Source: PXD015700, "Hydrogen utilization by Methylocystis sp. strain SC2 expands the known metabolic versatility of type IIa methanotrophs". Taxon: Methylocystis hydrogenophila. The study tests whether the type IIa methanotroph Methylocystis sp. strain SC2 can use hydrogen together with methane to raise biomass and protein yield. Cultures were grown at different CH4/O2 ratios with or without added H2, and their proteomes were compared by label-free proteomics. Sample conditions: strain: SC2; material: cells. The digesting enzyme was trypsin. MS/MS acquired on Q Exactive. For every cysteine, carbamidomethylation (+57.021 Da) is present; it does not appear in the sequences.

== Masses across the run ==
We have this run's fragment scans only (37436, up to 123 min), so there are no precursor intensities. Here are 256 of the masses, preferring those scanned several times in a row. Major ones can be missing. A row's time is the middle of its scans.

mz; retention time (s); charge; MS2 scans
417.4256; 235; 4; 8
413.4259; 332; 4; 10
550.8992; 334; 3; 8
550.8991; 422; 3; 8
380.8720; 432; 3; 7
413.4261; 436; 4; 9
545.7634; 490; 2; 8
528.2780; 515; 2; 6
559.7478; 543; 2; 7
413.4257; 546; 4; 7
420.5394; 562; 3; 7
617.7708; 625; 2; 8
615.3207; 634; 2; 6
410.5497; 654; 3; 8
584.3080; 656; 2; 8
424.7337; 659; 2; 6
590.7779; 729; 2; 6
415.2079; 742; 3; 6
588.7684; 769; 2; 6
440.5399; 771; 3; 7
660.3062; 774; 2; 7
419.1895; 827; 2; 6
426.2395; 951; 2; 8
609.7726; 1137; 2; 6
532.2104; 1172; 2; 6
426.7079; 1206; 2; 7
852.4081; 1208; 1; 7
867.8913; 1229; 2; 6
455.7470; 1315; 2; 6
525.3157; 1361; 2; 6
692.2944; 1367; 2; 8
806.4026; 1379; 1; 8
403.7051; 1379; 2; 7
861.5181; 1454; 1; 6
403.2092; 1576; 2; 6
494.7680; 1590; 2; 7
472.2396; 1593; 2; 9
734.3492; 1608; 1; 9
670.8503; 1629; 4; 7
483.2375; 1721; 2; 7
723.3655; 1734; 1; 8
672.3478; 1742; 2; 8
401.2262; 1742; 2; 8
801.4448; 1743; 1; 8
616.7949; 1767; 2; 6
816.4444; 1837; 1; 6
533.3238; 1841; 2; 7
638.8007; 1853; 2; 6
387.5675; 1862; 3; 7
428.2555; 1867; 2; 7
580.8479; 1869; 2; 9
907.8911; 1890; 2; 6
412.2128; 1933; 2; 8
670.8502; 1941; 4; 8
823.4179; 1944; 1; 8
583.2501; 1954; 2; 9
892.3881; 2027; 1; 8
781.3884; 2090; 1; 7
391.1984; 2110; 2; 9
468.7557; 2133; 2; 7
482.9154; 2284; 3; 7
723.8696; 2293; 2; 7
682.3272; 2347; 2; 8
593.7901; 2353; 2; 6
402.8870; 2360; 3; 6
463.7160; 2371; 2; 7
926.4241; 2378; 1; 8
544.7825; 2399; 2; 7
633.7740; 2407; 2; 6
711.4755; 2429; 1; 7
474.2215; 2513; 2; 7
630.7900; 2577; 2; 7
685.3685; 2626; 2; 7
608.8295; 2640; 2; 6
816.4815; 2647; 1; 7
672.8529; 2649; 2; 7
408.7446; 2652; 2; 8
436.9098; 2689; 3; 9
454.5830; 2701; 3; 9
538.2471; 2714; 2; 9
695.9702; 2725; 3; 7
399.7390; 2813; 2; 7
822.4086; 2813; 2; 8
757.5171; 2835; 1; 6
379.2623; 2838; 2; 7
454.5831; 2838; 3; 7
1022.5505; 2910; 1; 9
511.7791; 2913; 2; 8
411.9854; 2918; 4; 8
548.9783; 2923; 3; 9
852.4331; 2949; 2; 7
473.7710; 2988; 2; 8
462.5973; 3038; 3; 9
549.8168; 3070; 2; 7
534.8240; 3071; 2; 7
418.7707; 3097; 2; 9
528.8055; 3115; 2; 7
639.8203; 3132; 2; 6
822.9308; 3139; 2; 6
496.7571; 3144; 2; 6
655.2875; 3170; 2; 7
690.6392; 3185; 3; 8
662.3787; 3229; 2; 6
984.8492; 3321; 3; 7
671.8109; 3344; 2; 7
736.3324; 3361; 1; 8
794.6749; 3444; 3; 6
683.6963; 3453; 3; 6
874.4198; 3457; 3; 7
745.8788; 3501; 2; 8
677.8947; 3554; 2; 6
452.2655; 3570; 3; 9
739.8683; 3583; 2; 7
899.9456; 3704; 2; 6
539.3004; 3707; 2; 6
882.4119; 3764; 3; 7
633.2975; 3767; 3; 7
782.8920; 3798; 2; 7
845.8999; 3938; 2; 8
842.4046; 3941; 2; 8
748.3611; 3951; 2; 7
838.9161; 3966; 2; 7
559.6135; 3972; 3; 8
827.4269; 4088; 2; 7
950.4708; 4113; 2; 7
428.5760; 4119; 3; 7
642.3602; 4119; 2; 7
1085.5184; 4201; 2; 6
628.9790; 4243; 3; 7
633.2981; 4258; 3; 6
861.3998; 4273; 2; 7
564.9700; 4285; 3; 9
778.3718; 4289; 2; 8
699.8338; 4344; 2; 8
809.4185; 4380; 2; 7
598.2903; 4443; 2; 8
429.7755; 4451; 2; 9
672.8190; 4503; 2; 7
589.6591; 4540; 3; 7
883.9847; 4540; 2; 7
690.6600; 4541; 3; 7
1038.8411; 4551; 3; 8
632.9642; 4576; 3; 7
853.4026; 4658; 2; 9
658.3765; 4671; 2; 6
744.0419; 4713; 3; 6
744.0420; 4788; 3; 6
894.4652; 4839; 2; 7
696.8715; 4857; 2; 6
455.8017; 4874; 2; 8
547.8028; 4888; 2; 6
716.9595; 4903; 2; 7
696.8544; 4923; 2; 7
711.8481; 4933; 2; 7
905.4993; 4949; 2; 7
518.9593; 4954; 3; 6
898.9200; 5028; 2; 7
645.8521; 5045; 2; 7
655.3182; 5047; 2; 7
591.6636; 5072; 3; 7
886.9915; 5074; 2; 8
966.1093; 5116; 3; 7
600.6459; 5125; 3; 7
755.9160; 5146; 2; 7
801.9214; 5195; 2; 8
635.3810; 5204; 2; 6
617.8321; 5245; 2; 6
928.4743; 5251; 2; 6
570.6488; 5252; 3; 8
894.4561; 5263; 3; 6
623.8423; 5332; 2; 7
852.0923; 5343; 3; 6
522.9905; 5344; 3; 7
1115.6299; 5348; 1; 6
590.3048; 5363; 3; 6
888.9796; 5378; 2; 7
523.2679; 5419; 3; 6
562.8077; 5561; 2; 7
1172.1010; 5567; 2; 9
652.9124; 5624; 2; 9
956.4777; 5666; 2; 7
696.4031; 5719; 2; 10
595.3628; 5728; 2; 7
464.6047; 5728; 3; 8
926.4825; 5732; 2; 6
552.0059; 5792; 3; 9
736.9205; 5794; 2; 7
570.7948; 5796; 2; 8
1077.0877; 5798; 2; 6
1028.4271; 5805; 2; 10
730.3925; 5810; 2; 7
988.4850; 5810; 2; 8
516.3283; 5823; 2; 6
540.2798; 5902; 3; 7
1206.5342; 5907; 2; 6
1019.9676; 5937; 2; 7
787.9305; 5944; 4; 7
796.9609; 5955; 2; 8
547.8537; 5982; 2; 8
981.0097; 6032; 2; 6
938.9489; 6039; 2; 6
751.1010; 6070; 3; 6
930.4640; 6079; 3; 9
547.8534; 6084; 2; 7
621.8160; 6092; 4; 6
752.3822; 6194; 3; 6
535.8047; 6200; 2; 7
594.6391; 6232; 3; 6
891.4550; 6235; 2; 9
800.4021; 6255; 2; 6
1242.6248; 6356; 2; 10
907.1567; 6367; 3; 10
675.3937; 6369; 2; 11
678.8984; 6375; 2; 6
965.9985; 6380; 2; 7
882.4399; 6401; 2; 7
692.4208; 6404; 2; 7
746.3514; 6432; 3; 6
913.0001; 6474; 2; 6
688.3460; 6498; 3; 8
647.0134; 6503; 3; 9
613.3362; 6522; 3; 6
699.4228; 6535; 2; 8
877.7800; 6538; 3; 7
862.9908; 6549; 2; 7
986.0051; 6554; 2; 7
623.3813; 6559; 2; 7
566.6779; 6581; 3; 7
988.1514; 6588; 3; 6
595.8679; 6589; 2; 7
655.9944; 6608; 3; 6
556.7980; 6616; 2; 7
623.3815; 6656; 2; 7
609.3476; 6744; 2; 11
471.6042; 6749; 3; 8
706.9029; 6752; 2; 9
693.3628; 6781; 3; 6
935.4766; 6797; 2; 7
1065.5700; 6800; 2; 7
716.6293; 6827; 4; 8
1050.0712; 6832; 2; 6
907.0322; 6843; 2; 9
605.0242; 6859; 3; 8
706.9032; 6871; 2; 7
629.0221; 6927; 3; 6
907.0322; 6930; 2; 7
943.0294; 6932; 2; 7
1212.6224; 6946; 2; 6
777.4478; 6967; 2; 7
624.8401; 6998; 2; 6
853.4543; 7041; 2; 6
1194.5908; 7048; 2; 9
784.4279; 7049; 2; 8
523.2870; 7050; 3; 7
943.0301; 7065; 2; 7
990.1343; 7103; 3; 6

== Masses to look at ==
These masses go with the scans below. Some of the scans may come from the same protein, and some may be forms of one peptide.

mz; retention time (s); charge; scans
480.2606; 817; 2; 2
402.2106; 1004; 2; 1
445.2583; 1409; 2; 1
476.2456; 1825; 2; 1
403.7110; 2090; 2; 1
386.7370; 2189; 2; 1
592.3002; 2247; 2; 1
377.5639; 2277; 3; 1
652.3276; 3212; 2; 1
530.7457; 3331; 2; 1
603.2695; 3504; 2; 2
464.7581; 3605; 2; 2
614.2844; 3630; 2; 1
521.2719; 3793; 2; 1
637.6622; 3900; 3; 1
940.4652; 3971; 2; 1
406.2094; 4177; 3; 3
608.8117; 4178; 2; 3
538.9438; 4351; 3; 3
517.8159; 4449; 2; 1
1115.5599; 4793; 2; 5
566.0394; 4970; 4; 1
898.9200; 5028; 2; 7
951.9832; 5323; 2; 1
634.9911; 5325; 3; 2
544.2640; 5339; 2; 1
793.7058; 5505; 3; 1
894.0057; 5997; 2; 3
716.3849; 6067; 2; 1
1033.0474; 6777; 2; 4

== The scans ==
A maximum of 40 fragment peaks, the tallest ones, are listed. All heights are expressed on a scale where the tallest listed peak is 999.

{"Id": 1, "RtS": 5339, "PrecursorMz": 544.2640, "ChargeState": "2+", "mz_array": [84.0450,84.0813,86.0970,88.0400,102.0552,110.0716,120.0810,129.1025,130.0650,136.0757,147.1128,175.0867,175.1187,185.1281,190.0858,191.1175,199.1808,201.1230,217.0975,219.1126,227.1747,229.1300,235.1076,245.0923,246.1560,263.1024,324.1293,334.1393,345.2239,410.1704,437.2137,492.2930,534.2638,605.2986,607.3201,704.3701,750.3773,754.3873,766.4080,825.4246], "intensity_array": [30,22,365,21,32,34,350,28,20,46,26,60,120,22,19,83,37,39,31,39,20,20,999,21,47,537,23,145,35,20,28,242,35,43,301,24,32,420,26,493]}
Top candidate: DFAFDFVAR
Assignment confidence: very strong
Competing matches: none close
From: Polyketide cyclase (F7D13_06450, A0ABX6EGF9, Methylocystis rosea)
Fragment annotation: 88.0400 a_1, 120.0810 immonium F, 175.1187 y_1, 191.1175 internal-FA-CO, 219.1126 internal-FA, 229.1300 y_2-NH3, 235.1076 a_2, 245.0923 b_2-H2O, 246.1560 y_2, 263.1024 b_2, 334.1393 b_3, 345.2239 y_3, 410.1704 internal-FDF, 492.2930 y_4, 607.3201 y_5, 754.3873 y_6, 825.4246 y_7

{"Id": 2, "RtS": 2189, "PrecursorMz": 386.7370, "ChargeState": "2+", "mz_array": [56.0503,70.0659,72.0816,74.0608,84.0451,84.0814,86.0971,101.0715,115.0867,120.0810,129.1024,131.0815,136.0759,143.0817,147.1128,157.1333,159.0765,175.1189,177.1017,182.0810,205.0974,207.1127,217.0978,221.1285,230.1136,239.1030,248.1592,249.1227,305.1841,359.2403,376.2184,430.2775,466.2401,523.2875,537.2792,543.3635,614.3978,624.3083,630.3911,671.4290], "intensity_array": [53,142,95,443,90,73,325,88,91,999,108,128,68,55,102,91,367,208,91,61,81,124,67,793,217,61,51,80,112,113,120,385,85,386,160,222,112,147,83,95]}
Top candidate: TGALALAR
Assignment confidence: very strong
Competing matches: none close
From: Enoyl-CoA hydratase domain-containing protein 3, mitochondrial (EHO51_09935, A0A3G8M616, Methylocystis rosea)
Fragment annotation: 74.0608 a_1, 86.0971 immonium L/I, 131.0815 a_2, 159.0765 b_2, 175.1189 y_1, 230.1136 b_3, 359.2403 y_3, 430.2775 y_4, 543.3635 y_5, 614.3978 y_6

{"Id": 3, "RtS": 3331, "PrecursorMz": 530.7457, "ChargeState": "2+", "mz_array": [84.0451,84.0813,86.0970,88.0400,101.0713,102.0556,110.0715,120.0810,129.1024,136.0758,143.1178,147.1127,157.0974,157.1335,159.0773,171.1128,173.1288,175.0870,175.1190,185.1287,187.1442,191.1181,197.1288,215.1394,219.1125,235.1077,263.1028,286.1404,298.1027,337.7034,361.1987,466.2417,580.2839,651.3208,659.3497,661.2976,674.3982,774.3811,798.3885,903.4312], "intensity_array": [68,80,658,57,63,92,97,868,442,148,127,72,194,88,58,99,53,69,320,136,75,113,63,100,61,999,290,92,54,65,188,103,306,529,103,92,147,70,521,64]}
Top candidate: DFFANYQR
Assignment confidence: very strong
Competing matches: none close
From: Polyketide cyclase (F7D13_06450, A0ABX6EGF9, Methylocystis rosea)
Fragment annotation: 84.0451 immonium Q-NH3, 88.0400 a_1, 101.0713 immonium Q, 120.0810 immonium F, 136.0758 immonium Y, 175.1190 y_1, 191.1181 internal-FA-CO, 219.1125 internal-FA, 235.1077 a_2, 263.1028 b_2, 466.2417 y_3, 580.2839 y_4, 651.3208 y_5, 798.3885 y_6

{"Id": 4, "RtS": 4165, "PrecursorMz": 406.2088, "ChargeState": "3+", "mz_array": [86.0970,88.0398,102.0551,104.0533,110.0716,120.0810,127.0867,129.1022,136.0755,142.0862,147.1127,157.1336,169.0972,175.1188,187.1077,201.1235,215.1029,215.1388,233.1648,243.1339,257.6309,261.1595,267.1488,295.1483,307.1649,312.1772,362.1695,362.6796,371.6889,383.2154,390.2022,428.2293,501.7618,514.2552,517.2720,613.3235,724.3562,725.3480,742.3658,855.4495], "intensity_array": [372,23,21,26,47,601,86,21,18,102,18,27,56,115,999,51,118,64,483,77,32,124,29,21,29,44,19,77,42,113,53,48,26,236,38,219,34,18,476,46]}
Top candidate: DVFIEVMAHR
Assignment confidence: very strong
Competing matches: none close
From: MoxR family ATPase (F7D13_08095, A0ABX6EGT6, Methylocystis rosea)
Fragment annotation: 86.0970 immonium L/I, 88.0398 a_1, 102.0551 immonium E, 104.0533 immonium M, 110.0716 immonium H, 120.0810 immonium F, 175.1188 y_1, 187.1077 a_2, 215.1029 b_2, 215.1388 internal-IE-CO, 233.1648 internal-FI-CO, 243.1339 internal-IE, 257.6309 y_4++, 261.1595 internal-FI, 295.1483 y_2-NH3, 307.1649 y_5++, 312.1772 y_2, 362.1695 b_3, 362.6796 y_6-H2O++, 371.6889 y_6++, 383.2154 y_3, 390.2022 internal-FIE, 428.2293 y_7++, 501.7618 y_8++, 514.2552 y_4, 613.3235 y_5, 724.3562 y_6-H2O, 742.3658 y_6, 855.4495 y_7

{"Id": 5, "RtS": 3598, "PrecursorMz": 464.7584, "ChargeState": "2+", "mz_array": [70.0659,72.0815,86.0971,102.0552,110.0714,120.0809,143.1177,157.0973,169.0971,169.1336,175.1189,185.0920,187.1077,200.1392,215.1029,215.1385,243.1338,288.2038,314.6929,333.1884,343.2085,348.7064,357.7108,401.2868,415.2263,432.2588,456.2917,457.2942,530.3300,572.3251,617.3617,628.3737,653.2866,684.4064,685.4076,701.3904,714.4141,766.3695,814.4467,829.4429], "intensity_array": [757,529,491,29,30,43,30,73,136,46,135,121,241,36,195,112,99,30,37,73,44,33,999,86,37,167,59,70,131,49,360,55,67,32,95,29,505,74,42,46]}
Top candidate: VDPSELLR
Assignment confidence: very strong
Competing matches: none close
From: MoxR family ATPase (F7D13_08095, A0ABX6EGT6, Methylocystis rosea)
Fragment annotation: 70.0659 immonium P, 72.0815 immonium V, 86.0971 immonium L/I, 102.0552 immonium E, 157.0973 internal-PS-CO, 175.1189 y_1, 185.0920 internal-PS, 187.1077 a_2, 215.1029 b_2, 215.1385 internal-EL-CO, 243.1338 internal-EL, 288.2038 y_2, 348.7064 y_6-H2O++, 357.7108 y_6++, 401.2868 y_3, 415.2263 y_7++, 530.3300 y_4, 617.3617 y_5, 714.4141 y_6, 829.4429 y_7

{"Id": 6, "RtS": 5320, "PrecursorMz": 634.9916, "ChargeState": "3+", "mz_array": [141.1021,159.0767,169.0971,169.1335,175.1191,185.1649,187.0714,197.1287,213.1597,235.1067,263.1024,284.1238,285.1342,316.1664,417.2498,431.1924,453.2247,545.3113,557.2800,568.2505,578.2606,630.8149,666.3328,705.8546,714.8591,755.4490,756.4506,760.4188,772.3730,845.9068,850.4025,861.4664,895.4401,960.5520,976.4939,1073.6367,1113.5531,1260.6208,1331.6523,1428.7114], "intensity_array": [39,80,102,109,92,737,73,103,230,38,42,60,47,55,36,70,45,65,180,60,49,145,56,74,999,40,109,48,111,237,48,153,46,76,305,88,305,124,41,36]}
Top candidate: LVFDPAFHDTETLLER
Assignment confidence: very strong
Competing matches: none close
From: MoxR family ATPase (F7D13_08095, A0ABX6EGT6, Methylocystis rosea)
Fragment annotation: 141.1021 internal-PA-CO, 169.0971 internal-PA, 175.1191 y_1, 185.1649 a_2, 213.1597 b_2, 235.1067 internal-FD-CO, 263.1024 internal-FD, 284.1238 internal-DPA, 285.1342 internal-FH, 316.1664 internal-PAF, 417.2498 y_3, 431.1924 internal-FDPA, 453.2247 internal-PAFH, 557.2800 y_9++, 568.2505 internal-PAFHD, 630.8149 y_10++, 666.3328 y_11++, 705.8546 y_12-H2O++, 714.8591 y_12++, 760.4188 y_6, 772.3730 y_13++, 845.9068 y_14++, 861.4664 y_7, 895.4401 y_15++, 976.4939 y_8, 1113.5531 y_9, 1260.6208 y_10, 1331.6523 y_11, 1428.7114 y_12

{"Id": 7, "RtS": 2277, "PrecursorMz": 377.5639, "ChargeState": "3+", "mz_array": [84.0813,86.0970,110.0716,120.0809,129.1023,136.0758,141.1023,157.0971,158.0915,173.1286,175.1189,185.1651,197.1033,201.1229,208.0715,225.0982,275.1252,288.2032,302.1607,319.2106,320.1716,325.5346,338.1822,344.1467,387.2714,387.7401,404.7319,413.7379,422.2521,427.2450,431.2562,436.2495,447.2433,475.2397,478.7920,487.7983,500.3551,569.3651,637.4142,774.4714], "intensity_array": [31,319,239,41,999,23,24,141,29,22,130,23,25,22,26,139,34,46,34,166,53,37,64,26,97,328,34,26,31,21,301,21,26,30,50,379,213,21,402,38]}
Top candidate: GVLSHHLVIR
Assignment confidence: very strong
Competing matches: none close
From: Uptake hydrogenase large subunit (EHO51_10365, A0A3G8M5U7, Methylocystis rosea)
Fragment annotation: 86.0970 immonium L/I, 110.0716 immonium H, 129.1023 a_2, 157.0971 b_2, 158.0915 y_1-NH3, 173.1286 internal-LS-CO, 175.1189 y_1, 197.1033 internal-SH-CO, 201.1229 internal-LS, 225.0982 internal-SH, 275.1252 internal-HH, 288.2032 y_2, 319.2106 y_5++, 320.1716 internal-LSH-H2O, 325.5346 y_8+++, 338.1822 internal-LSH, 387.2714 y_3, 387.7401 y_6++, 431.2562 y_7++, 475.2397 internal-LSHH, 478.7920 b_9++, 487.7983 y_8++, 500.3551 y_4, 637.4142 y_5, 774.4714 y_6

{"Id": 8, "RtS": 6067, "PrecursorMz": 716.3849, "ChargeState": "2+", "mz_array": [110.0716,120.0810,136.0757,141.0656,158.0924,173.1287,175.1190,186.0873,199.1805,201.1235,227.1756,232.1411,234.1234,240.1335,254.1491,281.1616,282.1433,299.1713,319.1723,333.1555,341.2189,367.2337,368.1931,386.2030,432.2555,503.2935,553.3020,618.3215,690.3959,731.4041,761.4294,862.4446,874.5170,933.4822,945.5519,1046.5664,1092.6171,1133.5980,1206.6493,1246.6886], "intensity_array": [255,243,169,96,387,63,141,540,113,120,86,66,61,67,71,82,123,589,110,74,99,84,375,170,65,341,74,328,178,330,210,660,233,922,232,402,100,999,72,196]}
Top candidate: NALSLAMIDALSGR
Assignment confidence: very strong
Competing matches: none close
From: Enoyl-CoA hydratase domain-containing protein 3, mitochondrial (EHO51_09935, A0A3G8M616, Methylocystis rosea)
Fragment annotation: 158.0924 a_2, 173.1287 internal-LS-CO, 175.1190 y_1, 186.0873 b_2, 201.1235 internal-LS, 232.1411 y_2, 281.1616 b_3-H2O, 282.1433 b_3-NH3, 299.1713 b_3, 319.1723 y_3, 368.1931 b_4-H2O, 386.2030 b_4, 432.2555 y_4, 503.2935 y_5, 553.3020 b_6-NH3, 618.3215 y_6, 731.4041 y_7, 862.4446 y_8, 933.4822 y_9, 1046.5664 y_10, 1133.5980 y_11, 1246.6886 y_12

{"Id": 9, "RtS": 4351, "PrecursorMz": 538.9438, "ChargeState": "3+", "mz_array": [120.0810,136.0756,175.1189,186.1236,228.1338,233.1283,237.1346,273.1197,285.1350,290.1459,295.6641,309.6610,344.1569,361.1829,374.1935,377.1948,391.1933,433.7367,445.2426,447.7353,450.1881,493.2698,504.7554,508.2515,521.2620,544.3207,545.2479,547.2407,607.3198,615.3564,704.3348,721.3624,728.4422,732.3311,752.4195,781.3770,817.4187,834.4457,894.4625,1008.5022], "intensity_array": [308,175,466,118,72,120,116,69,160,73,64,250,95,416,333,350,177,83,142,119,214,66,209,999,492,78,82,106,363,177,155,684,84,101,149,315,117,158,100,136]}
Top candidate: VHHFPYLNVFADR
Assignment confidence: very strong
Competing matches: none close
From: a variant or close relative of MoxR family ATPase (F7D13_08095, A0ABX6EGT6, Methylocystis rosea)
Fragment annotation: 120.0810 immonium F, 136.0756 immonium Y, 175.1189 y_1, 228.1338 internal-LN, 237.1346 b_2, 273.1197 y_2-NH3, 285.1350 internal-HF, 290.1459 y_2, 309.6610 b_5++, 344.1569 y_3-NH3, 361.1829 y_3, 374.1935 b_3, 391.1933 b_6++, 447.7353 b_7++, 493.2698 a_4, 504.7554 b_8++, 508.2515 y_4, 521.2620 b_4, 545.2479 internal-HFPY, 607.3198 y_5, 704.3348 y_6-NH3, 721.3624 y_6, 781.3770 b_6, 817.4187 y_7-NH3, 834.4457 y_7, 894.4625 b_7, 1008.5022 b_8

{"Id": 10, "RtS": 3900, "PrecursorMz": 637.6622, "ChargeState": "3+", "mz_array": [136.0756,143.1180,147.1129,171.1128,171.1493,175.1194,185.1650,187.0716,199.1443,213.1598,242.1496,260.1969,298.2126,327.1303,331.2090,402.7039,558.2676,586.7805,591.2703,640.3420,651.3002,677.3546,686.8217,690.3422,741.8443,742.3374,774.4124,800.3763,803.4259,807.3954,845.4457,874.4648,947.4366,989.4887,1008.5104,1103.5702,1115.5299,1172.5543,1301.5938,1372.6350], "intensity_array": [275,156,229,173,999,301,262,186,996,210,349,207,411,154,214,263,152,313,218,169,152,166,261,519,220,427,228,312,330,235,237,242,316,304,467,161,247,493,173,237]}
Top candidate: VVVLQAEGPAFCAGHDLK
Assignment confidence: very strong
Competing matches: none close
From: Enoyl-CoA hydratase domain-containing protein 3, mitochondrial (EHO51_09935, A0A3G8M616, Methylocystis rosea)
Fragment annotation: 147.1129 y_1, 171.1493 a_2, 185.1650 internal-VL-CO, 187.0716 internal-EG, 199.1443 b_2, 213.1598 internal-VL, 242.1496 internal-LQ, 260.1969 y_2, 298.2126 b_3, 558.2676 y_10++, 586.7805 y_11++, 640.3420 y_6, 651.3002 y_12++, 686.8217 y_13++, 741.8443 y_14-H2O++, 742.3374 y_14-NH3++, 800.3763 y_7, 807.3954 y_15++, 947.4366 y_8, 1115.5299 y_10, 1172.5543 y_11, 1301.5938 y_12, 1372.6350 y_13

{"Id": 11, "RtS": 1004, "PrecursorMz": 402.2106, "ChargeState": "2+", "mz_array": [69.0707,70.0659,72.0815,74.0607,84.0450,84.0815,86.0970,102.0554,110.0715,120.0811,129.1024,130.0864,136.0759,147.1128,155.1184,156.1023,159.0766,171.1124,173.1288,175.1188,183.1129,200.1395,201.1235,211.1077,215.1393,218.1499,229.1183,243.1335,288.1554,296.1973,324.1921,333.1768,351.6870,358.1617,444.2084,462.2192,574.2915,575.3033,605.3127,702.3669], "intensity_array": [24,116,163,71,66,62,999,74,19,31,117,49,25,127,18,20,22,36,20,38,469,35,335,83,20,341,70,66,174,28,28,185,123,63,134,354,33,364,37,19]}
Top candidate: EVIEDAK
Assignment confidence: strong
Competing matches: none close
From: Small ribosomal subunit protein uS7 (rpsG, A0A3G8M872, Methylocystis rosea)
Fragment annotation: 72.0815 immonium V, 84.0450 immonium E-H2O, 84.0815 immonium K-NH3, 86.0970 immonium L/I, 102.0554 a_1, 129.1024 y_1-H2O, 130.0864 y_1-NH3, 147.1128 y_1, 200.1395 y_2-H2O, 201.1235 a_2, 211.1077 b_2-H2O, 215.1393 internal-IE-CO, 218.1499 y_2, 229.1183 b_2, 243.1335 internal-IE, 288.1554 y_5++, 324.1921 b_3-H2O, 333.1768 y_3, 358.1617 internal-IED, 444.2084 y_4-H2O, 462.2192 y_4, 575.3033 y_5

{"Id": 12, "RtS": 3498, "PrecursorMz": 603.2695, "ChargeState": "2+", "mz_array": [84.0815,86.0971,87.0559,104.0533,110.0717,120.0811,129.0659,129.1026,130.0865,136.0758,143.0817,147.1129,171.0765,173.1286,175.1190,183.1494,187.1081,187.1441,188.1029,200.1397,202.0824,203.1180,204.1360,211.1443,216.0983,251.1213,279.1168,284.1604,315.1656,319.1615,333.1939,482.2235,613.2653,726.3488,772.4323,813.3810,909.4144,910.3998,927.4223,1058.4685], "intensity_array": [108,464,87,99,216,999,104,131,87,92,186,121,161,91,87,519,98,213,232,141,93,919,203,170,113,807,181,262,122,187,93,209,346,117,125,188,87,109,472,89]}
Top candidate: FMNSIMYDGK
Assignment confidence: very strong
Competing matches: none close
From: Small ribosomal subunit protein uS7 (rpsG, A0A3G8M872, Methylocystis rosea)
Fragment annotation: 84.0815 immonium K-NH3, 86.0971 immonium L/I, 87.0559 immonium N, 104.0533 immonium M, 120.0811 immonium F, 129.1026 y_1-H2O, 130.0865 y_1-NH3, 136.0758 immonium Y, 147.1129 y_1, 187.1081 y_2-NH3, 202.0824 internal-NS, 204.1360 y_2, 251.1213 a_2, 279.1168 b_2, 315.1656 internal-NSI, 319.1615 y_3, 482.2235 y_4, 613.2653 y_5, 726.3488 y_6, 813.3810 y_7, 909.4144 y_8-H2O, 910.3998 y_8-NH3, 927.4223 y_8, 1058.4685 y_9

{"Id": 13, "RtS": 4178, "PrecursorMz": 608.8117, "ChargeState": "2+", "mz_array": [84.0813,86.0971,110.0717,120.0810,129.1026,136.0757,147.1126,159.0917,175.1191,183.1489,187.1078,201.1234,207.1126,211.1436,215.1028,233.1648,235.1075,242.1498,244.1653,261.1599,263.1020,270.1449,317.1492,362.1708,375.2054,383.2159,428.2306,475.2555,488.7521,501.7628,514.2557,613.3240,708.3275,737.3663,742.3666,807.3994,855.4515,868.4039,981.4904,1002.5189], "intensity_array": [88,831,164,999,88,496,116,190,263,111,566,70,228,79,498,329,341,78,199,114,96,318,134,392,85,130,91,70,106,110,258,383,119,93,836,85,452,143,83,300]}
The same neutral mass as scan 4, in a different charge state and at about the same time. The peaks in common include scan 4's y_1, y_3, y_4, y_5, y_6, y_7, y_7++ and y_8++.
Top candidate: DVFIEVMAHR
Assignment confidence: very strong
Competing matches: none close
From: MoxR family ATPase (F7D13_08095, A0ABX6EGT6, Methylocystis rosea)
Fragment annotation: 86.0971 immonium L/I, 110.0717 immonium H, 120.0810 immonium F, 175.1191 y_1, 187.1078 a_2, 215.1028 b_2, 233.1648 internal-FI-CO, 261.1599 internal-FI, 362.1708 b_3, 383.2159 y_3, 428.2306 y_7++, 475.2555 b_4, 501.7628 y_8++, 514.2557 y_4, 613.3240 y_5, 742.3666 y_6, 855.4515 y_7, 1002.5189 y_8

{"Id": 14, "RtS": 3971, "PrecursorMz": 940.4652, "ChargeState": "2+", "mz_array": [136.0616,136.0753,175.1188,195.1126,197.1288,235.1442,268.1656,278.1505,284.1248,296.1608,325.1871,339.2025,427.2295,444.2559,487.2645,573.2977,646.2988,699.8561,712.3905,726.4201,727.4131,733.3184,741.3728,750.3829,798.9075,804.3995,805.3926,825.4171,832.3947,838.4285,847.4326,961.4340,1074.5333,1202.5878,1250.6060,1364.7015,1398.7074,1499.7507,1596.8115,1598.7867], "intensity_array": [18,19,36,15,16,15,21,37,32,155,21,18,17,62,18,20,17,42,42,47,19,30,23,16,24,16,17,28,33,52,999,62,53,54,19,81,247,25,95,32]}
Top candidate: DAPPTPVQIEVCEPTAR
Assignment confidence: very strong
Competing matches: none close
From: FAD-binding oxidoreductase (EHO51_10080, A0A3G8M513, Methylocystis rosea)
Fragment annotation: 175.1188 y_1, 195.1126 internal-PP, 197.1288 internal-PV, 278.1505 internal-PPT-H2O, 284.1248 b_3, 296.1608 internal-PPT, 325.1871 internal-PVQ, 427.2295 y_4-NH3, 444.2559 y_4, 573.2977 y_5, 699.8561 y_12++, 733.3184 y_6, 741.3728 y_13-H2O++, 750.3829 y_13++, 798.9075 y_14++, 832.3947 y_7, 838.4285 y_15-H2O++, 847.4326 y_15++, 961.4340 y_8, 1074.5333 y_9, 1202.5878 y_10, 1398.7074 y_12, 1499.7507 y_13, 1596.8115 y_14

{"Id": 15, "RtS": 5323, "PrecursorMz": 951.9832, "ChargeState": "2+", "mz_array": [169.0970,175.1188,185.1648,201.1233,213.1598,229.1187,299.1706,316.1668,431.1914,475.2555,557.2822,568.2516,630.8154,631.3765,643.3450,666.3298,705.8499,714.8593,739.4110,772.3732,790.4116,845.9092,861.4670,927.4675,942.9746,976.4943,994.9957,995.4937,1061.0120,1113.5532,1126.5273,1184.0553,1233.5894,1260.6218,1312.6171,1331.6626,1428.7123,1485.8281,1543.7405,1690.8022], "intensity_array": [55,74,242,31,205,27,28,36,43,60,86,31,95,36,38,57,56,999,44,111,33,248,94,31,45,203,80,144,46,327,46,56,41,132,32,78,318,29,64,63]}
The same neutral mass as scan 6, in a different charge state and at about the same time. The peaks in common include scan 6's y_10, y_10++, y_11, y_11++, y_12, y_12++, y_13++ and y_14++.
Top candidate: LVFDPAFHDTETLLER
Assignment confidence: very strong
Competing matches: none close
From: MoxR family ATPase (F7D13_08095, A0ABX6EGT6, Methylocystis rosea)
Fragment annotation: 169.0970 internal-PA, 175.1188 y_1, 185.1648 a_2, 213.1598 b_2, 316.1668 internal-PAF, 431.1914 internal-FDPA, 475.2555 b_4, 557.2822 y_9++, 568.2516 internal-PAFHD, 630.8154 y_10++, 631.3765 y_5, 643.3450 b_6, 666.3298 y_11++, 705.8499 y_12-H2O++, 714.8593 y_12++, 772.3732 y_13++, 790.4116 b_7, 845.9092 y_14++, 861.4670 y_7, 927.4675 b_8, 942.9746 precursor-H2O++, 976.4943 y_8, 1113.5532 y_9, 1260.6218 y_10, 1331.6626 y_11, 1428.7123 y_12, 1543.7405 y_13, 1690.8022 y_14

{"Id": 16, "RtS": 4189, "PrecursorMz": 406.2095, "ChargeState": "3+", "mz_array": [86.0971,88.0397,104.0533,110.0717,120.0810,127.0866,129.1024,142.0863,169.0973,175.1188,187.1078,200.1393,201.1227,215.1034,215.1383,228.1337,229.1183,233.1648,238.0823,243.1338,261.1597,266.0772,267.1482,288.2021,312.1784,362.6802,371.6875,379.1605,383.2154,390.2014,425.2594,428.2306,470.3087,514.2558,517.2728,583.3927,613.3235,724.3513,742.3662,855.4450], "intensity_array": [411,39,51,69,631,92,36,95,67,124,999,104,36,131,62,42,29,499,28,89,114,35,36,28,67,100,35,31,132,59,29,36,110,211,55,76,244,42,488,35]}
Same precursor as scan 4 and at about the same time. Shared peaks include that scan's y_2, y_3, y_4, y_5, y_6, y_6++, y_7 and y_7++.
Top candidate: DVFIEVMAHR
Assignment confidence: very strong
Competing matches: none close
From: MoxR family ATPase (F7D13_08095, A0ABX6EGT6, Methylocystis rosea)
Fragment annotation: 86.0971 immonium L/I, 88.0397 a_1, 104.0533 immonium M, 110.0717 immonium H, 120.0810 immonium F, 175.1188 y_1, 187.1078 a_2, 201.1227 internal-EV-CO, 215.1034 b_2, 215.1383 internal-IE-CO, 229.1183 internal-EV, 233.1648 internal-FI-CO, 243.1338 internal-IE, 261.1597 internal-FI, 312.1784 y_2, 362.6802 y_6-H2O++, 371.6875 y_6++, 383.2154 y_3, 390.2014 internal-FIE, 428.2306 y_7++, 514.2558 y_4, 613.3235 y_5, 724.3513 y_6-H2O, 742.3662 y_6, 855.4450 y_7

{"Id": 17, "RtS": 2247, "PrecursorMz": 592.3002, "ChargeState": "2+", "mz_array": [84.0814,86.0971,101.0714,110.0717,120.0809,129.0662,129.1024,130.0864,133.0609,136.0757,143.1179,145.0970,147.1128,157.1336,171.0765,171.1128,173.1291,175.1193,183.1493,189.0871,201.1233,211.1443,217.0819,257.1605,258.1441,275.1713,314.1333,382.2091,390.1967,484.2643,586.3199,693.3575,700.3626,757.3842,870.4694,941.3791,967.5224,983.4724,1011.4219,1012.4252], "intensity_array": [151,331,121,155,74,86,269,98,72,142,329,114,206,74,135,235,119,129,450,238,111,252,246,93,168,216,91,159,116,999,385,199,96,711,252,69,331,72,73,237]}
Top candidate: TDPLGNPVDQK
Assignment confidence: very strong
Competing matches: none close
From: Uptake hydrogenase large subunit (EHO51_10365, A0A3G8M5U7, Methylocystis rosea)
Fragment annotation: 84.0814 immonium K-NH3, 86.0971 immonium L/I, 101.0714 immonium Q, 129.1024 y_1-H2O, 130.0864 y_1-NH3, 143.1179 internal-LG-CO, 147.1128 y_1, 171.1128 internal-LG, 183.1493 internal-PL-CO, 189.0871 a_2, 211.1443 internal-PL, 217.0819 b_2, 257.1605 y_2-H2O, 258.1441 y_2-NH3, 275.1713 y_2, 314.1333 b_3, 382.2091 internal-PLGN, 390.1967 y_3, 484.2643 y_9++, 586.3199 y_5, 700.3626 y_6, 757.3842 y_7, 870.4694 y_8, 967.5224 y_9

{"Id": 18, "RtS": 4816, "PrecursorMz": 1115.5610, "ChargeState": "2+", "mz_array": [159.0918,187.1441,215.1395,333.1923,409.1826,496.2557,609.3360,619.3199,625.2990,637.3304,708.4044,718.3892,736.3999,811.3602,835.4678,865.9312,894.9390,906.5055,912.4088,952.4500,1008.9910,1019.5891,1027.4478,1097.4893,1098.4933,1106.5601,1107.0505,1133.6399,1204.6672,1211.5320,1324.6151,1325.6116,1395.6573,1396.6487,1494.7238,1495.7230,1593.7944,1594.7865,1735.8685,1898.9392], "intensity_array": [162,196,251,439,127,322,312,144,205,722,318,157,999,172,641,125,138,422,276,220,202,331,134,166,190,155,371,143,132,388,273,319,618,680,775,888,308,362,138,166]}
Top candidate: not identified

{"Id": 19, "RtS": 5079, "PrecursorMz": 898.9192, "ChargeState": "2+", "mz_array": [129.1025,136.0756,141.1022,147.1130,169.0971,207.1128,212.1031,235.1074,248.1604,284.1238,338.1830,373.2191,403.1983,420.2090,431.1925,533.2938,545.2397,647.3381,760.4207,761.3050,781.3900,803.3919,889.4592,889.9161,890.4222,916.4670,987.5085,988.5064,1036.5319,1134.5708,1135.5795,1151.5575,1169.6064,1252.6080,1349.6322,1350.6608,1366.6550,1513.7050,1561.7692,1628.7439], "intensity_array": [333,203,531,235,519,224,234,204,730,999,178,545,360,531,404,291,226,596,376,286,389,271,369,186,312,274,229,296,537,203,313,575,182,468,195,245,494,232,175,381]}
Top candidate: unidentified

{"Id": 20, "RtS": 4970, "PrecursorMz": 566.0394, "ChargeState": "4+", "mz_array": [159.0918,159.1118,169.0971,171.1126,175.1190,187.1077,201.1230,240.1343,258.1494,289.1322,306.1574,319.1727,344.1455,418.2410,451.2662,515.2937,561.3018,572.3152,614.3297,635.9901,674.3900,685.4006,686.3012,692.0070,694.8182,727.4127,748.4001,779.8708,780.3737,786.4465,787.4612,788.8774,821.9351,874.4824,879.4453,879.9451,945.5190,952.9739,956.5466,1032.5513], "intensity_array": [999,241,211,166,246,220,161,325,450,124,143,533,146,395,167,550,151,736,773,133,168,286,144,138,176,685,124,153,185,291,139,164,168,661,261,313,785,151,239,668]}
Top candidate: GLWFDFGHAHHGLTLGPVSGR
Assignment confidence: very strong
Competing matches: none close
From: FAD-binding oxidoreductase (EHO51_10080, A0A3G8M513, Methylocystis rosea)
Fragment annotation: 159.0918 immonium W, 159.1118 internal-VS-CO, 169.0971 internal-VS-H2O, 171.1126 b_2, 175.1190 y_1, 187.1077 internal-VS, 258.1494 y_5++, 319.1727 y_3, 418.2410 y_4, 515.2937 y_5, 572.3152 y_6, 685.4006 y_7, 748.4001 y_15++, 779.8708 b_14-H2O++, 780.3737 b_14-H2O++ isotope, 786.4465 y_8, 788.8774 b_14++, 821.9351 y_16++, 879.4453 y_17++, 879.9451 y_17++ isotope, 952.9739 y_18++, 956.5466 y_10

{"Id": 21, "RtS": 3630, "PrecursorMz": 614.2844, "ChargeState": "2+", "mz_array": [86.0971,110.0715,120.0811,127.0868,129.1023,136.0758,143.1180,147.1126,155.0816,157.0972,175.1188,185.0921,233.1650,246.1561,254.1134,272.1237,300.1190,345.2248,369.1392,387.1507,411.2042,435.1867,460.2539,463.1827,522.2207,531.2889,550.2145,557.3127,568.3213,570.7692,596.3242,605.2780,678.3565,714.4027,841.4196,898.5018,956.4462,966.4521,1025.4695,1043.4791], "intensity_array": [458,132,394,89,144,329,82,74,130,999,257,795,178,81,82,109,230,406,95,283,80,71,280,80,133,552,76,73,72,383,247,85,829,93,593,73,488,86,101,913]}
Top candidate: SPSDYFADVAR
Assignment confidence: very strong
Competing matches: none close
From: Ribonuclease T (EHO51_08335, A0A3G8M470, Methylocystis rosea)
Fragment annotation: 120.0811 immonium F, 136.0758 immonium Y, 157.0972 a_2, 175.1188 y_1, 185.0921 b_2, 246.1561 y_2, 254.1134 b_3-H2O, 272.1237 b_3, 300.1190 internal-PSD, 345.2248 y_3, 369.1392 b_4-H2O, 387.1507 b_4, 460.2539 y_4, 463.1827 internal-PSDY, 522.2207 a_5, 531.2889 y_5, 550.2145 b_5, 570.7692 y_10++, 605.2780 precursor-H2O++, 678.3565 y_6, 841.4196 y_7, 956.4462 y_8, 1025.4695 y_9-H2O, 1043.4791 y_9

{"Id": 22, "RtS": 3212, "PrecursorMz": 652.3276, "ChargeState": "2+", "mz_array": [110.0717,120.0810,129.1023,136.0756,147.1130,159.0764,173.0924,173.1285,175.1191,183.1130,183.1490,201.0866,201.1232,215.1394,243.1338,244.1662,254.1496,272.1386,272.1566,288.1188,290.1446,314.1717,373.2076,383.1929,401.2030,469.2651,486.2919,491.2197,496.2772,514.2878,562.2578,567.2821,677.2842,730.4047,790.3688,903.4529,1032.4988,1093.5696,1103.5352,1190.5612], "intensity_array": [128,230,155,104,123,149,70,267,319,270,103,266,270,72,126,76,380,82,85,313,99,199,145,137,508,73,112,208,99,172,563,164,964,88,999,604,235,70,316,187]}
Top candidate: LSAELLDASNN[+0.9840]R
Assignment confidence: strong
Competing matches: LSAELLDASN[+0.9840]NR [very weak]
These differ only in where the modification sits.
From: Small ribosomal subunit protein uS7 (rpsG, A0A3G8M872, Methylocystis rosea)
Fragment annotation (top candidate): 159.0764 internal-SA, 173.0924 internal-AE-CO, 173.1285 a_2, 175.1191 y_1, 183.1130 b_2-H2O, 201.0866 internal-AE, 201.1232 b_2, 215.1394 internal-EL-CO, 243.1338 internal-EL, 244.1662 a_3, 254.1496 b_3-H2O, 272.1566 b_3, 288.1188 internal-SAE, 290.1446 y_2, 314.1717 internal-AEL, 373.2076 a_4, 383.1929 b_4-H2O, 401.2030 b_4, 486.2919 a_5, 491.2197 y_4, 496.2772 b_5-H2O, 514.2878 b_5, 562.2578 y_5, 677.2842 y_6, 790.3688 y_7, 903.4529 y_8, 1032.4988 y_9, 1103.5352 y_10, 1190.5612 y_11

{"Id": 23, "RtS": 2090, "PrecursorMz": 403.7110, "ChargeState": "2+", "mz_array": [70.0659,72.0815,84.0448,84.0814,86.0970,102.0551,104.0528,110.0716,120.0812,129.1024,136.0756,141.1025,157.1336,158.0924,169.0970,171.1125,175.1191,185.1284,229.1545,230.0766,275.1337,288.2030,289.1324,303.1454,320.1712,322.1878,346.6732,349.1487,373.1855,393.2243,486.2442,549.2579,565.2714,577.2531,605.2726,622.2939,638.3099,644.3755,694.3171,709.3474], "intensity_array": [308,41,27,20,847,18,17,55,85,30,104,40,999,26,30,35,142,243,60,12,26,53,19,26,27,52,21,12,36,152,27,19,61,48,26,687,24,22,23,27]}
Top candidate: ALGGDFAR
Assignment confidence: strong
Competing matches: none close
From: MoxR family ATPase (F7D13_08095, A0ABX6EGT6, Methylocystis rosea)
Fragment annotation: 86.0970 immonium L/I, 120.0812 immonium F, 157.1336 a_2, 158.0924 y_1-NH3, 171.1125 internal-LG, 175.1191 y_1, 185.1284 b_2, 230.0766 internal-GGD, 393.2243 y_3, 565.2714 y_5, 605.2726 y_6-NH3, 622.2939 y_6

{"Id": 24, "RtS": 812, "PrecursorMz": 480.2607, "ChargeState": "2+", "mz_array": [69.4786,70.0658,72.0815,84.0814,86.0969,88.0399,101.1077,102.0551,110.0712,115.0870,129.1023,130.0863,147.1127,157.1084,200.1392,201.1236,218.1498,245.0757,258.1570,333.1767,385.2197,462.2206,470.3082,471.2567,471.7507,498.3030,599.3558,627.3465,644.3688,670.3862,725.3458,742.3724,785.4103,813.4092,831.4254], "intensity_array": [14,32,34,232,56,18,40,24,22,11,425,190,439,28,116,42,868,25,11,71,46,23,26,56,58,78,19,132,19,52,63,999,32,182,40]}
Relative to scan 11, this peptide measures about 156.10 Da heavier. Recurring here: scan 11's y_1, y_2, y_3 and y_4. Moved by the same mass: scan 11's b_2 to 385.2197 (b_3 here).
Top candidate: REVIEDAK
Assignment confidence: very strong
Competing matches: none close
From: Small ribosomal subunit protein uS7 (rpsG, A0A3G8M872, Methylocystis rosea)
Fragment annotation: 72.0815 immonium V, 84.0814 immonium K-NH3, 86.0969 immonium L/I, 88.0399 immonium D, 101.1077 immonium K, 102.0551 immonium E, 129.1023 y_1-H2O, 130.0863 y_1-NH3, 147.1127 y_1, 200.1392 y_2-H2O, 201.1236 y_2-NH3, 218.1498 y_2, 245.0757 internal-ED, 258.1570 a_2, 333.1767 y_3, 385.2197 b_3, 462.2206 y_4, 470.3082 a_4, 471.2567 precursor-H2O++, 471.7507 precursor-NH3++, 498.3030 b_4, 627.3465 b_5, 725.3458 b_6-NH3, 742.3724 b_6, 785.4103 y_7-H2O, 813.4092 b_7

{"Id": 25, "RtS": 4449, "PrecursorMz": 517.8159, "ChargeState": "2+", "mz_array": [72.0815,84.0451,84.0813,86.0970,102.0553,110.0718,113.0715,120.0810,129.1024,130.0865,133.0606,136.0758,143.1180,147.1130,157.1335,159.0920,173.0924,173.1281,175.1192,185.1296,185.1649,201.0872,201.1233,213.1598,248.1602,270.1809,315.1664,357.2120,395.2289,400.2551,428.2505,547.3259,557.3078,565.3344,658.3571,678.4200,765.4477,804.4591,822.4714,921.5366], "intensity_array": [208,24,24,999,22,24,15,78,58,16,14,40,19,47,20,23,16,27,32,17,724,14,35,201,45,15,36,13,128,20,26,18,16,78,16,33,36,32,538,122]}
Top candidate: IVGSLGIFTK
Assignment confidence: very strong
Competing matches: none close
From: Uptake hydrogenase large subunit (EHO51_10365, A0A3G8M5U7, Methylocystis rosea)
Fragment annotation: 72.0815 immonium V, 84.0813 immonium K-NH3, 86.0970 immonium L/I, 120.0810 immonium F, 129.1024 y_1-H2O, 130.0865 y_1-NH3, 147.1130 y_1, 173.1281 internal-SL-CO, 185.1649 a_2, 201.1233 internal-SL, 213.1598 b_2, 248.1602 y_2, 270.1809 b_3, 315.1664 internal-GSLG, 357.2120 b_4, 395.2289 y_3, 547.3259 y_5-H2O, 565.3344 y_5, 678.4200 y_6, 765.4477 y_7, 804.4591 y_8-H2O, 822.4714 y_8, 921.5366 y_9

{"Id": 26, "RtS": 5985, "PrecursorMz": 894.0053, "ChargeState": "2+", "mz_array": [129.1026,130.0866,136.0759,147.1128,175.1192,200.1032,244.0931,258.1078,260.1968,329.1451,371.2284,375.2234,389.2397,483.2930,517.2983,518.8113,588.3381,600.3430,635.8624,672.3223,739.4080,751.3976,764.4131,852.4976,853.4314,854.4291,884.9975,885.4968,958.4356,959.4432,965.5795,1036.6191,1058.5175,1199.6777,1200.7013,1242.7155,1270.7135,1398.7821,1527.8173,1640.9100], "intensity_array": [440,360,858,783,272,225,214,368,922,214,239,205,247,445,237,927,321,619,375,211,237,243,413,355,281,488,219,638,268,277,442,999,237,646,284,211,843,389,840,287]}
Top candidate: unknown

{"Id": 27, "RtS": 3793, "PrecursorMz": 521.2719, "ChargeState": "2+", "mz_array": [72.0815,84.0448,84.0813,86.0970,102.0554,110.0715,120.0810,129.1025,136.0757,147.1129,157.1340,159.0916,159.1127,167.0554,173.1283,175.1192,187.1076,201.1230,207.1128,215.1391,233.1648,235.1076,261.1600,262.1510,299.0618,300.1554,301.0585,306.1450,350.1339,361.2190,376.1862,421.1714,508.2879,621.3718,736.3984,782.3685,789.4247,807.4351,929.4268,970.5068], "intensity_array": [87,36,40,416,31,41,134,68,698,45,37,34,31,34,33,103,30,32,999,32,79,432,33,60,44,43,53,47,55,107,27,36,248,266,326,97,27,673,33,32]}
Top candidate: AYADLFVSR
Assignment confidence: very strong
Competing matches: none close
From: FAD-binding oxidoreductase (EHO51_10080, A0A3G8M513, Methylocystis rosea)
Fragment annotation: 72.0815 immonium V, 86.0970 immonium L/I, 120.0810 immonium F, 136.0757 immonium Y, 159.1127 internal-VS-CO, 175.1192 y_1, 187.1076 internal-VS, 207.1128 a_2, 233.1648 internal-LF-CO, 235.1076 b_2, 261.1600 internal-LF, 262.1510 y_2, 300.1554 internal-ADL, 306.1450 b_3, 350.1339 internal-YAD, 361.2190 y_3, 376.1862 internal-DLF, 421.1714 b_4, 508.2879 y_4, 621.3718 y_5, 736.3984 y_6, 789.4247 y_7-H2O, 807.4351 y_7, 970.5068 y_8

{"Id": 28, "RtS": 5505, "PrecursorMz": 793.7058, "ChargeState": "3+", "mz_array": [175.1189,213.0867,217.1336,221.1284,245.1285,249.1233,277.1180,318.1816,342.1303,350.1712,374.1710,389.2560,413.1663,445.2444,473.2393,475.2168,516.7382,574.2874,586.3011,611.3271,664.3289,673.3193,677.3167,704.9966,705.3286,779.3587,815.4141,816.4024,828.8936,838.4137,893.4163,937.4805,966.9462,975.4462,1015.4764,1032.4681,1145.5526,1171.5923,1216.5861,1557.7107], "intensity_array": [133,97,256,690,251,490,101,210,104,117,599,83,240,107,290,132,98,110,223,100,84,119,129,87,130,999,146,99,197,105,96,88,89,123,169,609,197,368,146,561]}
Top candidate: TFTPFEVPDEAIGCGFHEAVR
Assignment confidence: very strong
Competing matches: none close
From: Uptake hydrogenase large subunit (EHO51_10365, A0A3G8M5U7, Methylocystis rosea)
Fragment annotation: 175.1189 y_1, 213.0867 internal-PD, 217.1336 internal-PF-CO, 221.1284 a_2, 245.1285 internal-PF, 249.1233 b_2, 277.1180 internal-FE, 342.1303 internal-PDE, 350.1712 b_3, 374.1710 internal-PFE, 413.1663 internal-PDEA, 473.2393 internal-PFEV, 475.2168 internal-TPFE, 516.7382 y_9++, 611.3271 y_5, 673.3193 y_12++, 677.3167 y_18+++, 705.3286 b_6-H2O, 779.3587 y_14++, 815.4141 y_7, 828.8936 y_15++, 893.4163 y_16++, 966.9462 y_17++, 975.4462 y_8, 1015.4764 y_18++, 1032.4681 y_9, 1145.5526 y_10, 1216.5861 y_11, 1557.7107 y_14

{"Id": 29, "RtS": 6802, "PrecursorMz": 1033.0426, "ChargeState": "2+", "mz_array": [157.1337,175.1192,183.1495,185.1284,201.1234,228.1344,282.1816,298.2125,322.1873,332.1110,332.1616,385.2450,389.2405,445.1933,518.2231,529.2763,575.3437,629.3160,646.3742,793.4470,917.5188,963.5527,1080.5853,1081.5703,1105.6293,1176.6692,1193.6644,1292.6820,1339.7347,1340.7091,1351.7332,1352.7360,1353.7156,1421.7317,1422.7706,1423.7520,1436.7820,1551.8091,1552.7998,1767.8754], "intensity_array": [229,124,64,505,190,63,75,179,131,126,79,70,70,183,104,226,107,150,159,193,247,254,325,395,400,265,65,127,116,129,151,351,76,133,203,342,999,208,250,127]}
Top candidate: ALLSEDPYAAAGLFASVELK
Assignment confidence: very strong
Competing matches: none close
From: YciI family protein (EHO51_01770, A0A3G8M3R9, Methylocystis rosea)
Fragment annotation: 157.1337 a_2, 185.1284 b_2, 201.1234 internal-LS, 298.2125 b_3, 332.1110 internal-SED, 332.1616 internal-PYA, 385.2450 b_4, 389.2405 y_3, 445.1933 internal-LSED, 575.3437 y_5, 629.3160 b_6, 646.3742 y_6, 793.4470 y_7, 963.5527 y_9, 1105.6293 y_11, 1176.6692 y_12, 1339.7347 y_13, 1436.7820 y_14, 1551.8091 y_15, 1552.7998 y_15 isotope, 1767.8754 y_17

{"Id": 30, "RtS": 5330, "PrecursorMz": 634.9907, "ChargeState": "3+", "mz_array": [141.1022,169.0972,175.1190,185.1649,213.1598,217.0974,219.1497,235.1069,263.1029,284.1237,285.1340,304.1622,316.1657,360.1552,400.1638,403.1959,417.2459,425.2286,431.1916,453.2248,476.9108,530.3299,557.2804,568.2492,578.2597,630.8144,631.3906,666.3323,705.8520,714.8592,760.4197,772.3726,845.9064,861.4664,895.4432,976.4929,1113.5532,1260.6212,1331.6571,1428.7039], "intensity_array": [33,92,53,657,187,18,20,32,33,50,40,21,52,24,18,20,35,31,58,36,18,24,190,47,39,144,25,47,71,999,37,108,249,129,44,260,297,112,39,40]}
Same neutral mass as scan 15, at another charge and at about the same time. Recurring here: scan 15's y_10, y_10++, y_11, y_11++, y_12, y_12++, y_13++ and y_14++.
Top candidate: LVFDPAFHDTETLLER
Assignment confidence: very strong
Competing matches: none close
From: MoxR family ATPase (F7D13_08095, A0ABX6EGT6, Methylocystis rosea)
Fragment annotation: 141.1022 internal-PA-CO, 169.0972 internal-PA, 175.1190 y_1, 185.1649 a_2, 213.1598 b_2, 235.1069 internal-FD-CO, 263.1029 internal-FD, 284.1237 internal-DPA, 285.1340 internal-FH, 304.1622 y_2, 316.1657 internal-PAF, 360.1552 internal-FDP, 400.1638 internal-FHD, 417.2459 y_3, 431.1916 internal-FDPA, 453.2248 internal-PAFH, 530.3299 y_4, 557.2804 y_9++, 568.2492 internal-PAFHD, 630.8144 y_10++, 666.3323 y_11++, 705.8520 y_12-H2O++, 714.8592 y_12++, 760.4197 y_6, 772.3726 y_13++, 845.9064 y_14++, 861.4664 y_7, 895.4432 y_15++, 976.4929 y_8, 1113.5532 y_9, 1260.6212 y_10, 1331.6571 y_11, 1428.7039 y_12

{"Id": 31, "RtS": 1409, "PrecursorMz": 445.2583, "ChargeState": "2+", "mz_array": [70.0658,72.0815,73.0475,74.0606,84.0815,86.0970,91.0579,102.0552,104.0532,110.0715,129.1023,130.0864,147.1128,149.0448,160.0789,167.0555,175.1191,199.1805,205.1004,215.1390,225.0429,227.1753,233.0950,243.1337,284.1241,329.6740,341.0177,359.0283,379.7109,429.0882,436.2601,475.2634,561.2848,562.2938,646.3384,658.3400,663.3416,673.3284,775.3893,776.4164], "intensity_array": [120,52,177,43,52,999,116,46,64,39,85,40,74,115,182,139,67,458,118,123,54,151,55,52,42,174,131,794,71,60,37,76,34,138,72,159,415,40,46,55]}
Top candidate: LLTSSAAAR
Assignment confidence: very strong
Competing matches: none close
From: TolC family protein (EHO51_18570, A0A3G8MDD3, Methylocystis rosea)
Fragment annotation: 74.0606 immonium T, 86.0970 immonium L/I, 175.1191 y_1, 199.1805 a_2, 215.1390 internal-LT, 227.1753 b_2, 379.7109 y_8-H2O++, 475.2634 y_5, 562.2938 y_6, 663.3416 y_7

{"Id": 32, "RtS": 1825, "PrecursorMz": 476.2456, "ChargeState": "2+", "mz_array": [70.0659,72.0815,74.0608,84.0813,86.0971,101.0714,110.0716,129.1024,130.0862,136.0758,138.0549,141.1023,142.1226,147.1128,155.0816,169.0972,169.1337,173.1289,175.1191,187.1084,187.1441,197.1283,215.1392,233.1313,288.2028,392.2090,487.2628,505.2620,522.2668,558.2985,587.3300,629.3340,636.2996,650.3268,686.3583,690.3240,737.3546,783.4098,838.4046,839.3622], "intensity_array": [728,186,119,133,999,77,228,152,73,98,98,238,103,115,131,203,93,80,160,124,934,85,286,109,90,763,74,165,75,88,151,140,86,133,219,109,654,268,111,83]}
Top candidate: LTSGAEFAR
Assignment confidence: moderate
Competing matches: none close
From: FAD-binding oxidoreductase (EHO51_10080, A0A3G8M513, Methylocystis rosea), if the peptide is right
Fragment annotation: 74.0608 immonium T, 86.0971 immonium L/I, 175.1191 y_1, 187.1441 a_2, 197.1283 b_2-H2O, 215.1392 b_2, 522.2668 y_4, 650.3268 y_6, 737.3546 y_7, 838.4046 y_8

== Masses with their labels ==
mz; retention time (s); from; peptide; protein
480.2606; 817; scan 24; REVIEDAK; rpsG
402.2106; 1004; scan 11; EVIEDAK; rpsG
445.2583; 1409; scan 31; LLTSSAAAR; TolC family protein (A0A3G8MDD3)
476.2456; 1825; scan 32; LTSGAEFAR (uncertain); FAD-binding oxidoreductase (A0A3G8M513), if the peptide is right
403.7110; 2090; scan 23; ALGGDFAR; MoxR family ATPase (A0ABX6EGT6)
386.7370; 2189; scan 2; TGALALAR; Enoyl-CoA hydratase domain-containing protein 3, mitochondrial (A0A3G8M616)
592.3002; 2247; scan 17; TDPLGNPVDQK; Uptake hydrogenase large subunit (A0A3G8M5U7)
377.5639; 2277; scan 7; GVLSHHLVIR; Uptake hydrogenase large subunit (A0A3G8M5U7)
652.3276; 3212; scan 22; LSAELLDASNN[+0.9840]R (site uncertain); rpsG
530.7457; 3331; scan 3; DFFANYQR; Polyketide cyclase (A0ABX6EGF9)
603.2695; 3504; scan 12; FMNSIMYDGK; rpsG
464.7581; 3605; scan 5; VDPSELLR; MoxR family ATPase (A0ABX6EGT6)
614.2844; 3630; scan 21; SPSDYFADVAR; Ribonuclease T (A0A3G8M470)
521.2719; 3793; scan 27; AYADLFVSR; FAD-binding oxidoreductase (A0A3G8M513)
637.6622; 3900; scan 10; VVVLQAEGPAFCAGHDLK; Enoyl-CoA hydratase domain-containing protein 3, mitochondrial (A0A3G8M616)
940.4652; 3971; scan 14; DAPPTPVQIEVCEPTAR; FAD-binding oxidoreductase (A0A3G8M513)
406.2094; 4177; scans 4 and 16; DVFIEVMAHR; MoxR family ATPase (A0ABX6EGT6)
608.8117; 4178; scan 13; DVFIEVMAHR; MoxR family ATPase (A0ABX6EGT6)
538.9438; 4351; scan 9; VHHFPYLNVFADR; a variant or close relative of MoxR family ATPase (A0ABX6EGT6)
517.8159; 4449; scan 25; IVGSLGIFTK; Uptake hydrogenase large subunit (A0A3G8M5U7)
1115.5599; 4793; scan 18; unknown; -
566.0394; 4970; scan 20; GLWFDFGHAHHGLTLGPVSGR; FAD-binding oxidoreductase (A0A3G8M513)
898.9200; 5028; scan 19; unknown; -
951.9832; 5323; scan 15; LVFDPAFHDTETLLER; MoxR family ATPase (A0ABX6EGT6)
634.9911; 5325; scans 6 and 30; LVFDPAFHDTETLLER; MoxR family ATPase (A0ABX6EGT6)
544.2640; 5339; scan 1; DFAFDFVAR; Polyketide cyclase (A0ABX6EGF9)
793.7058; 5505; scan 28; TFTPFEVPDEAIGCGFHEAVR; Uptake hydrogenase large subunit (A0A3G8M5U7)
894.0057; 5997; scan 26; unknown; -
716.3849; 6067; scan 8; NALSLAMIDALSGR; Enoyl-CoA hydratase domain-containing protein 3, mitochondrial (A0A3G8M616)
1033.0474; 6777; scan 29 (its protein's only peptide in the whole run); ALLSEDPYAAAGLFASVELK; YciI family protein (A0A3G8M3R9) (rests on one peptide)

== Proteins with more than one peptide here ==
- Scans 1 and 3: 2 peptides of Polyketide cyclase (F7D13_06450, A0ABX6EGF9, Methylocystis rosea). These scans cover residues 32-48 of its 175 residues.
- Scans 2, 8 and 10: 3 peptides of Enoyl-CoA hydratase domain-containing protein 3, mitochondrial (EHO51_09935, A0A3G8M616, Methylocystis rosea). These scans cover residues 31-44, 56-73 and 198-205 of its 268 residues.
- Scans 4, 5, 6, 9, 13, 15, 16, 23 and 30: 5 peptides of MoxR family ATPase (F7D13_08095, A0ABX6EGT6, Methylocystis rosea) or of its close relatives.
- Scans 7, 17, 25 and 28: 4 peptides of Uptake hydrogenase large subunit (EHO51_10365, A0A3G8M5U7, Methylocystis rosea). These scans cover residues 32-41, 341-351 and 483-513 of its 606 residues.
- Scans 11, 12, 22 and 24: 4 peptides of Small ribosomal subunit protein uS7 (rpsG, A0A3G8M872, Methylocystis rosea). These scans cover residues 10-17, 26-35 and 120-131 of its 156 residues.
- Scans 14, 20 and 27: 3 peptides of FAD-binding oxidoreductase (EHO51_10080, A0A3G8M513, Methylocystis rosea). These scans cover residues 206-214, 319-335 and 371-391 of its 414 residues. Scan 32 may belong here too.